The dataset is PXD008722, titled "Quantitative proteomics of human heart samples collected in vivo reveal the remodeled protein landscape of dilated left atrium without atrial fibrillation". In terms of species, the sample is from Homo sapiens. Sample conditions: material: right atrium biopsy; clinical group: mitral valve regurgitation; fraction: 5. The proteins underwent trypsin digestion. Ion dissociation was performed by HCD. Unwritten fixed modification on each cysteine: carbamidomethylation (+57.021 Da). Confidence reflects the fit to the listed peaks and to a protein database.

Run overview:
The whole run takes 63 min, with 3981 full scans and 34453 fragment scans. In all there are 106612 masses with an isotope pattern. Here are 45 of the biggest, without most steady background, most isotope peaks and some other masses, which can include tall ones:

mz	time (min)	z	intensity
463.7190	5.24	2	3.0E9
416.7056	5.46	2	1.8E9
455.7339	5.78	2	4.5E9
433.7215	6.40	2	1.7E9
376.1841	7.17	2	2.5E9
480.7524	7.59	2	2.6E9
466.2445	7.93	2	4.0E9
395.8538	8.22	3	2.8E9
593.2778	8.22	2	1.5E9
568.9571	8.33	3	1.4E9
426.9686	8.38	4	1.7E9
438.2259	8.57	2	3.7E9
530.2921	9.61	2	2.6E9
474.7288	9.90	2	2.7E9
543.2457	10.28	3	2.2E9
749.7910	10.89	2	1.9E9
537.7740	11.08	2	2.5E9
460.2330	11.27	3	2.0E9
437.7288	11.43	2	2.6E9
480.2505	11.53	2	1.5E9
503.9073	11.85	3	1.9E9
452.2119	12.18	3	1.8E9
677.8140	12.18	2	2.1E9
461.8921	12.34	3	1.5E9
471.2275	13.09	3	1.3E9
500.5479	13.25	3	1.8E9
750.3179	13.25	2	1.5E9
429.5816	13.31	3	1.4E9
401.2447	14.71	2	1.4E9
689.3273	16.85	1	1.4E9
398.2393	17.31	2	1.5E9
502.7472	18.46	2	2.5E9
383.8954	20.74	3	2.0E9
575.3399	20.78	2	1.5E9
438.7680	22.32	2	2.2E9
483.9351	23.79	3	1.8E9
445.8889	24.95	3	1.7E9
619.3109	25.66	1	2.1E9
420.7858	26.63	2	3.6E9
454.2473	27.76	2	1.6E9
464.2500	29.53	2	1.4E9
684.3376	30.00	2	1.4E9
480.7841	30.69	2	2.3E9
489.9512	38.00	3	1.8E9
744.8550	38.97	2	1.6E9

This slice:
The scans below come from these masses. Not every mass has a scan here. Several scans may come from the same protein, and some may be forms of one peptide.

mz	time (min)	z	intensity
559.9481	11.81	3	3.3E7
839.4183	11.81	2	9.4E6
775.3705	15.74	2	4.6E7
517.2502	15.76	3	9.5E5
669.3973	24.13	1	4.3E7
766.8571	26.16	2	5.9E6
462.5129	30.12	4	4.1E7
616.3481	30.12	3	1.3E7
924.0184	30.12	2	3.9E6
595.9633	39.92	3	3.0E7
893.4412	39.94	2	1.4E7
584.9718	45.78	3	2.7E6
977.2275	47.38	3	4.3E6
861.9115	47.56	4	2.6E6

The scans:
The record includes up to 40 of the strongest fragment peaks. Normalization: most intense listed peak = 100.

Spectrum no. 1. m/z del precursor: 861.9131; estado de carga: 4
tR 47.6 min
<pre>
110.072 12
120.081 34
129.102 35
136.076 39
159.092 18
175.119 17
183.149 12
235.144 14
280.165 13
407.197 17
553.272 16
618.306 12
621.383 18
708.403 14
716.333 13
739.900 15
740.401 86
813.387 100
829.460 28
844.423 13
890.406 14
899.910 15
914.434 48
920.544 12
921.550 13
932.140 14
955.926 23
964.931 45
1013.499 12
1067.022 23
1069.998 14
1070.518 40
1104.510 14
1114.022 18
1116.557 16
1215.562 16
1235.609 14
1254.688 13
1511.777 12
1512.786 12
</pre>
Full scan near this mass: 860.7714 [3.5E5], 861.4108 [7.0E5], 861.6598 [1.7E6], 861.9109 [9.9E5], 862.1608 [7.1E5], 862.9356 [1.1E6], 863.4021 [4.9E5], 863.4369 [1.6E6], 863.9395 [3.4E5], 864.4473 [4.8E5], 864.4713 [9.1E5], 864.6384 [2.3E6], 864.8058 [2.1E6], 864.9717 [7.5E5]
Proposed sequence: YKGEFDETRFHAGASTMPLSFGVTPYGYASR with an M+2 precursor
Posterior probability: 0.90
Protein: Myomesin-1 (MYOM1, P52179)
Identified fragments:
<pre>
110.072 12 (Imm-H)
120.081 34 (Imm-F)
129.102 35 (?)
136.076 39 (Imm-Y)
159.092 18 (?)
175.119 17 (y1)
183.149 12 (?)
235.144 14 (?)
280.165 13 (?)
407.197 17 (y7(2+))
553.272 16 (y5)
618.306 12 (?)
621.383 18 (?)
708.403 14 (?)
716.333 13 (y6)
739.900 15 (?)
740.401 86 (?)
813.387 100 (y7)
829.460 28 (?)
844.423 13 (?)
890.406 14 (b16-H2O(2+))
899.910 15 (?)
914.434 48 (y8)
920.544 12 (?)
921.550 13 (?)
932.140 14 (?)
955.926 23 (b17-H2O(2+))
964.931 45 (b17(2+))
1013.499 12 (y9)
1067.022 23 (?)
1069.998 14 (b19(2+))
1070.518 40 (y10)
1104.510 14 (b20-H2O(2+))
1114.022 18 (?)
1116.557 16 (?)
1215.562 16 (b22(2+))
1235.609 14 (?)
1254.688 13 (?)
1511.777 12 (?)
1512.786 12 (?)
</pre>

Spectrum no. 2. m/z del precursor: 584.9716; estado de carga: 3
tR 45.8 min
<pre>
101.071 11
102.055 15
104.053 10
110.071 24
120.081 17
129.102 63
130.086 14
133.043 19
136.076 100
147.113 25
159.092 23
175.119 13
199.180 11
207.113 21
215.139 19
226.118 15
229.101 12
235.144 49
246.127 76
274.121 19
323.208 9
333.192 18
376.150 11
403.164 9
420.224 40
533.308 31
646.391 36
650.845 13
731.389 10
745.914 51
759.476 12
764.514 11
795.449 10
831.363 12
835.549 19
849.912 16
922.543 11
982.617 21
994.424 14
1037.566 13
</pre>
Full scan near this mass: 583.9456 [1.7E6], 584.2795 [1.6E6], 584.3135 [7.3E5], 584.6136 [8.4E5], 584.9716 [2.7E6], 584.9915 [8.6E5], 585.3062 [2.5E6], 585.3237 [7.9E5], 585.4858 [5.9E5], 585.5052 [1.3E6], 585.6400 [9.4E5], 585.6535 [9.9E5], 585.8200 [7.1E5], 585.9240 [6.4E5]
Proposed sequence: CLEANKDYIIISWK
Posterior probability: 0.99
Protein: Myomesin-1 (MYOM1, P52179)
Identified fragments:
<pre>
101.071 11 (?)
102.055 15 (Imm-E)
104.053 10 (?)
110.071 24 (?)
120.081 17 (?)
129.102 63 (y1-H2O)
130.086 14 (y1-NH3)
133.043 19 (a1)
136.076 100 (Imm-Y)
147.113 25 (y1)
159.092 23 (Imm-W)
175.119 13 (?)
199.180 11 (?)
207.113 21 (?)
215.139 19 (?)
226.118 15 (?)
229.101 12 (?)
235.144 49 (?)
246.127 76 (a2)
274.121 19 (b2)
323.208 9 (?)
333.192 18 (y2)
376.150 11 (?)
403.164 9 (b3)
420.224 40 (y3)
533.308 31 (y4)
646.391 36 (y5)
650.845 13 (?)
731.389 10 (y12-H2O(2+))
745.914 51 (?)
759.476 12 (y6)
764.514 11 (?)
795.449 10 (?)
831.363 12 (b7)
835.549 19 (?)
849.912 16 (?)
922.543 11 (y7)
982.617 21 (?)
994.424 14 (b8)
1037.566 13 (y8)
</pre>

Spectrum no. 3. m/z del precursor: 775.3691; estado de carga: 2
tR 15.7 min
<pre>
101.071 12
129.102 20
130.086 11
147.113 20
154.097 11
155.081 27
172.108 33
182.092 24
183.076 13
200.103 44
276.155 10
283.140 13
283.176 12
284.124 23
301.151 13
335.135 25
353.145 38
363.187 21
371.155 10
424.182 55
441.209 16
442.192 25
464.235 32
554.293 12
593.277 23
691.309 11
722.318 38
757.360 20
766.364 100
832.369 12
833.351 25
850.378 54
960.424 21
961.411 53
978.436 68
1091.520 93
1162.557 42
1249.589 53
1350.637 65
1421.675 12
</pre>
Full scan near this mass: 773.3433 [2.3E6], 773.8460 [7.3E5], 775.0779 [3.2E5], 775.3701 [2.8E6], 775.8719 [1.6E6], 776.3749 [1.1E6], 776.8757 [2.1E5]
Proposed sequence: QATSALQQEETSEK
Posterior probability: 0.99
Protein: Myomesin-1 (MYOM1, P52179)
Identified fragments:
<pre>
101.071 12 (a1)
129.102 20 (y1-H2O)
130.086 11 (y1-NH3)
147.113 20 (y1)
154.097 11 (?)
155.081 27 (?)
172.108 33 (a2)
182.092 24 (b2-H2O)
183.076 13 (b2-NH3)
200.103 44 (b2)
276.155 10 (y2)
283.140 13 (b3-H2O)
283.176 12 (?)
284.124 23 (b3-NH3)
301.151 13 (b3)
335.135 25 (?)
353.145 38 (?)
363.187 21 (y3)
371.155 10 (b4-NH3)
424.182 55 (?)
441.209 16 (b5-H2O)
442.192 25 (b5-NH3)
464.235 32 (y4)
554.293 12 (b6-H2O)
593.277 23 (y5)
691.309 11 (?)
722.318 38 (y6)
757.360 20 (?)
766.364 100 (p-H2O(2+))
832.369 12 (y7-H2O)
833.351 25 (y7-NH3)
850.378 54 (y7)
960.424 21 (y8-H2O)
961.411 53 (y8-NH3)
978.436 68 (y8)
1091.520 93 (y9)
1162.557 42 (y10)
1249.589 53 (y11)
1350.637 65 (y12)
1421.675 12 (y13)
</pre>

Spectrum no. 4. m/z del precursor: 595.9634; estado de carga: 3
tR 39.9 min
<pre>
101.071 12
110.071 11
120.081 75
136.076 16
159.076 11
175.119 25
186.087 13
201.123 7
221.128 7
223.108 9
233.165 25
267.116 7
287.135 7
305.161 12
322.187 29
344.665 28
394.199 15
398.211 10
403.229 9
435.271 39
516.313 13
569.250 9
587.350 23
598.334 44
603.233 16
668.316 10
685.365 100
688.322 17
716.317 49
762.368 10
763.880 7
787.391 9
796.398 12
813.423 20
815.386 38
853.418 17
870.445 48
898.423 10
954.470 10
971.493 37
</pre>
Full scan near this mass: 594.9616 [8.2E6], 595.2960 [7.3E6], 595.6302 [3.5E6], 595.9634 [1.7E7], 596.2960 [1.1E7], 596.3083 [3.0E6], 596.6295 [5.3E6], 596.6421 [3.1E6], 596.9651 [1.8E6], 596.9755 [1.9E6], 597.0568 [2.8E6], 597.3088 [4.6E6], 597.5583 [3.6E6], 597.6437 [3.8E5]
Proposed sequence: FTCHGLVTGQSYIFR
Posterior probability: 0.99
Protein: Myomesin-1 (MYOM1, P52179)
Identified fragments:
<pre>
101.071 12 (Imm-Q)
110.071 11 (Imm-H)
120.081 75 (Imm-F)
136.076 16 (Imm-Y)
159.076 11 (internal TG)
175.119 25 (y1)
186.087 13 (internal GQ)
201.123 7 (internal VT)
221.128 7 (a2)
223.108 9 (?)
233.165 25 (?)
267.116 7 (?)
287.135 7 (internal TGQ)
305.161 12 (y2-NH3)
322.187 29 (y2)
344.665 28 (?)
394.199 15 (?)
398.211 10 (y6-H2O(2+))
403.229 9 (?)
435.271 39 (y3)
516.313 13 (?)
569.250 9 (?)
587.350 23 (?)
598.334 44 (y4)
603.233 16 (b5)
668.316 10 (?)
685.365 100 (y5)
688.322 17 (a6)
716.317 49 (b6)
762.368 10 (?)
763.880 7 (?)
787.391 9 (a7)
796.398 12 (y6-NH3)
813.423 20 (y6)
815.386 38 (b7)
853.418 17 (y7-NH3)
870.445 48 (y7)
898.423 10 (b8-H2O)
954.470 10 (y8-NH3)
971.493 37 (y8)
</pre>

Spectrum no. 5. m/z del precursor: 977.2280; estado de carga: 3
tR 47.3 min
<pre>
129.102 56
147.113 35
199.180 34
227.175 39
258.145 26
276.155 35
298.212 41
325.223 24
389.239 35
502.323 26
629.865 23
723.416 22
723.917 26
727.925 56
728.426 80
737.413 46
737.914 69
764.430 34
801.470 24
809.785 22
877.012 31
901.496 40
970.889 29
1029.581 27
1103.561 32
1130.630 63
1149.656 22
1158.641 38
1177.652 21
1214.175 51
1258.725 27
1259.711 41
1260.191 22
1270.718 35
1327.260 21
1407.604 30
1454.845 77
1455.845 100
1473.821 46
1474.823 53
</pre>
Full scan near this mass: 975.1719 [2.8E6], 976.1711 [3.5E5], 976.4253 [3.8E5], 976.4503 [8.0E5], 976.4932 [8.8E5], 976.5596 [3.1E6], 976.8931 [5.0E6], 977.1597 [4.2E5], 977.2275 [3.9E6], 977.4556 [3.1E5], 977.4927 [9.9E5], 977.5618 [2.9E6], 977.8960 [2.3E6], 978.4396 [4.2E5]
Proposed sequence: LLALSHEHKFPTVPVKSELAVEILEK with an M+2 precursor
Posterior probability: 0.99
Protein: Myomesin-1 (MYOM1, P52179)
Identified fragments:
<pre>
129.102 56 (y1-H2O)
147.113 35 (y1)
199.180 34 (a2)
227.175 39 (b2)
258.145 26 (y2-H2O)
276.155 35 (y2)
298.212 41 (b3)
325.223 24 (internal PVK)
389.239 35 (y3)
502.323 26 (y4)
629.865 23 (y11(2+))
723.416 22 (?)
723.917 26 (?)
727.925 56 (y13(2+))
728.426 80 (y13(2+) iso1)
737.413 46 (b13(2+))
737.914 69 (b13(2+) iso1)
764.430 34 (b7)
801.470 24 (y7)
809.785 22 (?)
877.012 31 (?)
901.496 40 (b8)
970.889 29 (p-NH3(3+))
1029.581 27 (b9)
1103.561 32 (?)
1130.630 63 (y10)
1149.656 22 (?)
1158.641 38 (b10-H2O)
1177.652 21 (?)
1214.175 51 (?)
1258.725 27 (y11)
1259.711 41 (?)
1260.191 22 (?)
1270.718 35 (?)
1327.260 21 (?)
1407.604 30 (?)
1454.845 77 (y13)
1455.845 100 (y13 iso1)
1473.821 46 (b13)
1474.823 53 (b13 iso1)
</pre>

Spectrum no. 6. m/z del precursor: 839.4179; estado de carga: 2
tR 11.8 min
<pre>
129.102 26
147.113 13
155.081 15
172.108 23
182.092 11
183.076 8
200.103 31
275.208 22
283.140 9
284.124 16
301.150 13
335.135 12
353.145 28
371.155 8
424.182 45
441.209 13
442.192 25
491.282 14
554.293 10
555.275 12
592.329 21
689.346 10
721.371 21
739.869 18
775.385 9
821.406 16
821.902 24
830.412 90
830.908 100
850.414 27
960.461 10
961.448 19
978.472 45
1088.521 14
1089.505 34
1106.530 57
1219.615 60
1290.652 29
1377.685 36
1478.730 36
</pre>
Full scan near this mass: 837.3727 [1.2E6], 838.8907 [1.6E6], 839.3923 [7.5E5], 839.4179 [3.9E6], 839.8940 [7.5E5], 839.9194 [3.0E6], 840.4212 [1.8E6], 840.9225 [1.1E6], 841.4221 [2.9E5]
Against scan 3, the neutral mass is about 128.10 Da heavier. Shared peaks include scan 3's b2, b3 and y1. Moved by the same mass: that scan's y3 to 491.282 (y4 here), y4 to 592.329 (y5 here), y5 to 721.371 (y6 here), y6 to 850.414 (y7 here), y7 to 978.472 (y8 here).
Proposed sequence: QATSALQQEETSEKK
Posterior probability: 0.99
Protein: Myomesin-1 (MYOM1, P52179)
Identified fragments:
<pre>
129.102 26 (y1-H2O)
147.113 13 (y1)
155.081 15 (?)
172.108 23 (a2)
182.092 11 (b2-H2O)
183.076 8 (b2-NH3)
200.103 31 (b2)
275.208 22 (y2)
283.140 9 (b3-H2O)
284.124 16 (b3-NH3)
301.150 13 (b3)
335.135 12 (?)
353.145 28 (?)
371.155 8 (b4-NH3)
424.182 45 (?)
441.209 13 (b5-H2O)
442.192 25 (b5-NH3)
491.282 14 (y4)
554.293 10 (b6-H2O)
555.275 12 (b6-NH3)
592.329 21 (y5)
689.346 10 (y12(2+))
721.371 21 (y6)
739.869 18 (y13(2+))
775.385 9 (y14(2+))
821.406 16 (?)
821.902 24 (?)
830.412 90 (p-H2O(2+))
830.908 100 (p-NH3(2+))
850.414 27 (y7)
960.461 10 (y8-H2O)
961.448 19 (y8-NH3)
978.472 45 (y8)
1088.521 14 (y9-H2O)
1089.505 34 (y9-NH3)
1106.530 57 (y9)
1219.615 60 (y10)
1290.652 29 (y11)
1377.685 36 (y12)
1478.730 36 (y13)
</pre>

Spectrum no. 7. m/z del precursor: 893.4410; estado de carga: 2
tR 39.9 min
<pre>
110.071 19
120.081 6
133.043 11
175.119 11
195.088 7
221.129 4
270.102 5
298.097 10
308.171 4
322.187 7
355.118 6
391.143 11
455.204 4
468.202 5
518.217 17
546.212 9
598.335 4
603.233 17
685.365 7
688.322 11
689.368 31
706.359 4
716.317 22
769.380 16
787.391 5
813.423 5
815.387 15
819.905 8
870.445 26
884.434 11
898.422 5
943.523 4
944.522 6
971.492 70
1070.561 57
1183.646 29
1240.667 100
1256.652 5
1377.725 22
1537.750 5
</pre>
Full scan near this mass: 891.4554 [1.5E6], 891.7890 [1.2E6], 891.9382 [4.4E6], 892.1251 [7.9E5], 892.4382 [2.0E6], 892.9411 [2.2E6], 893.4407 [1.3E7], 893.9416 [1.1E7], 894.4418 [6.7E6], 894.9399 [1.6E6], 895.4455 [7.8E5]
The same neutral mass as scan 4, at another charge and at about the same time. Shared peaks include that scan's b7, y1, y2, y4, y5, y6, y7 and y8.
Proposed sequence: FTCHGLVTGQSYIFR
Posterior probability: 0.99
Protein: Myomesin-1 (MYOM1, P52179)
Identified fragments:
<pre>
110.071 19 (Imm-H)
120.081 6 (Imm-F)
133.043 11 (Imm-C(cam))
175.119 11 (y1)
195.088 7 (internal HG)
221.129 4 (a2)
270.102 5 (internal CH-CO)
298.097 10 (internal CH)
308.171 4 (internal HGL)
322.187 7 (y2)
355.118 6 (internal CHG)
391.143 11 (b3-H2O)
455.204 4 (?)
468.202 5 (internal CHGL)
518.217 17 (a4)
546.212 9 (b4)
598.335 4 (y4)
603.233 17 (b5)
685.365 7 (y5)
688.322 11 (a6)
689.368 31 (y12(2+))
706.359 4 (?)
716.317 22 (b6)
769.380 16 (y13(2+))
787.391 5 (a7)
813.423 5 (y6)
815.387 15 (b7)
819.905 8 (y14(2+))
870.445 26 (y7)
884.434 11 (p-H2O(2+))
898.422 5 (b8-H2O)
943.523 4 (?)
944.522 6 (?)
971.492 70 (y8)
1070.561 57 (y9)
1183.646 29 (y10)
1240.667 100 (y11)
1256.652 5 (?)
1377.725 22 (y12)
1537.750 5 (y13)
</pre>

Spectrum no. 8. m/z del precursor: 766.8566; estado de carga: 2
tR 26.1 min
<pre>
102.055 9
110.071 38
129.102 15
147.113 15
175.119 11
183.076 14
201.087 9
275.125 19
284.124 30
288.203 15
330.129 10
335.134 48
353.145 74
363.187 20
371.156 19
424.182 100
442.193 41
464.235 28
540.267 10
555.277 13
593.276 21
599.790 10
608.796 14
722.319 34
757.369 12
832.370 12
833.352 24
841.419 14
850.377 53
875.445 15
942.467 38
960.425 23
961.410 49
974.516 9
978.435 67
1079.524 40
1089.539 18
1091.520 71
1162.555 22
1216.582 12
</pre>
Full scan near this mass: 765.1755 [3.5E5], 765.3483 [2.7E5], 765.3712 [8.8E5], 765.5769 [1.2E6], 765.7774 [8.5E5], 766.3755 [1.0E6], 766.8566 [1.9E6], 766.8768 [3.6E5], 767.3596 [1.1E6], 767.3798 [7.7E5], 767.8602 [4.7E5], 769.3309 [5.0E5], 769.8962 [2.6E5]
Against scan 3, this peptide measures about 17.03 Da lighter. The peaks in common include that scan's y3, y4, y5, y6, y7, y8, y9 and y10. Moved by the same mass: that scan's b2 to 183.076, b3 to 284.124.
Proposed sequence: [Gln->pyro-Glu]-QATSALQQEETSEK
Posterior probability: 0.99
Protein: Myomesin-1 (MYOM1, P52179)
Identified fragments:
<pre>
102.055 9 (Imm-E)
110.071 38 (?)
129.102 15 (y1-H2O)
147.113 15 (y1)
175.119 11 (?)
183.076 14 (b2)
201.087 9 (?)
275.125 19 (?)
284.124 30 (b3)
288.203 15 (?)
330.129 10 (?)
335.134 48 (?)
353.145 74 (b4-H2O)
363.187 20 (y3)
371.156 19 (b4)
424.182 100 (b5-H2O)
442.193 41 (b5)
464.235 28 (y4)
540.267 10 (?)
555.277 13 (b6)
593.276 21 (y5)
599.790 10 (?)
608.796 14 (?)
722.319 34 (y6)
757.369 12 (?)
832.370 12 (y7-H2O)
833.352 24 (y7-NH3)
841.419 14 (?)
850.377 53 (y7)
875.445 15 (?)
942.467 38 (?)
960.425 23 (y8-H2O)
961.410 49 (y8-NH3)
974.516 9 (?)
978.435 67 (y8)
1079.524 40 (?)
1089.539 18 (?)
1091.520 71 (y9)
1162.555 22 (y10)
1216.582 12 (?)
</pre>
Probable second peptide in the scan: EAELDVNEELDKK/2 at m/z 766.38, with b2 201.087, b3 330.129, y7 875.445, y8 974.516, y9 1089.539

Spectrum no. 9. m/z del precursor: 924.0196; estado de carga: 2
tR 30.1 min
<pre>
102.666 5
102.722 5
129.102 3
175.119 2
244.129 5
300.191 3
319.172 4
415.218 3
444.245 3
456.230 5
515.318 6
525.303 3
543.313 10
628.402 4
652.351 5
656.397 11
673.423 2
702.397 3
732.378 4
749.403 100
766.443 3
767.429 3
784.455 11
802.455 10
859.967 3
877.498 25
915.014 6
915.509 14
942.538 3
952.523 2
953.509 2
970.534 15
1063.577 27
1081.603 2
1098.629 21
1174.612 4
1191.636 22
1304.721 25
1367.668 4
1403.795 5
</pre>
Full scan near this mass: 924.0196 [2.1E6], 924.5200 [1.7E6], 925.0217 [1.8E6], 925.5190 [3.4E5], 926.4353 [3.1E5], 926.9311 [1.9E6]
Proposed sequence: KDSLVLQWKPPVHSGR
Posterior probability: 0.99
Protein: Myomesin-1 (MYOM1, P52179)
Identified fragments:
<pre>
102.666 5 (?)
102.722 5 (?)
129.102 3 (?)
175.119 2 (y1)
244.129 5 (b2)
300.191 3 (internal SLV)
319.172 4 (y3)
415.218 3 (internal DSLV)
444.245 3 (b4)
456.230 5 (y4)
515.318 6 (a5)
525.303 3 (b5-H2O)
543.313 10 (b5)
628.402 4 (a6)
652.351 5 (y6)
656.397 11 (b6)
673.423 2 (?)
702.397 3 (y12(2+))
732.378 4 (y7-NH3)
749.403 100 (y7)
766.443 3 (b7-H2O)
767.429 3 (b7-NH3)
784.455 11 (b7)
802.455 10 (y14(2+))
859.967 3 (y15(2+))
877.498 25 (y8)
915.014 6 (p-H2O(2+))
915.509 14 (p-NH3(2+))
942.538 3 (a8)
952.523 2 (b8-H2O)
953.509 2 (b8-NH3)
970.534 15 (b8)
1063.577 27 (y9)
1081.603 2 (b9-NH3)
1098.629 21 (b9)
1174.612 4 (y10-NH3)
1191.636 22 (y10)
1304.721 25 (y11)
1367.668 4 (?)
1403.795 5 (y12)
</pre>

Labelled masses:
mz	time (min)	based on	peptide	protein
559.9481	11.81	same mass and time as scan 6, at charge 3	QATSALQQEETSEKK	MYOM1
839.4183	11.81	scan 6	QATSALQQEETSEKK	MYOM1
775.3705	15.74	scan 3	QATSALQQEETSEK	MYOM1
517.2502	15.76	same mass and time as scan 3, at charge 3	QATSALQQEETSEK	MYOM1
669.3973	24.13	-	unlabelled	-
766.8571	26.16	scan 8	[Gln->pyro-Glu]-QATSALQQEETSEK	MYOM1
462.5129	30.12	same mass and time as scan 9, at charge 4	KDSLVLQWKPPVHSGR	MYOM1
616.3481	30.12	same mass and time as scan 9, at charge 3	KDSLVLQWKPPVHSGR	MYOM1
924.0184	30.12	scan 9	KDSLVLQWKPPVHSGR	MYOM1
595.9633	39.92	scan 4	FTCHGLVTGQSYIFR	MYOM1
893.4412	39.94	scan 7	FTCHGLVTGQSYIFR	MYOM1
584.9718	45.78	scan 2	CLEANKDYIIISWK	MYOM1
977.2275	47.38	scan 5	LLALSHEHKFPTVPVKSELAVEILEK with an M+2 precursor	MYOM1
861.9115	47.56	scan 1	YKGEFDETRFHAGASTMPLSFGVTPYGYASR with an M+2 precursor	MYOM1

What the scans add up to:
- Scans 1, 2, 3, 4, 5, 6, 7, 8 and 9: 7 peptides of Myomesin-1 (MYOM1, P52179). These scans cover residues 225-239, 372-402, 518-531, 796-810, 1052-1067 and 1232-1257 of its 1685 residues.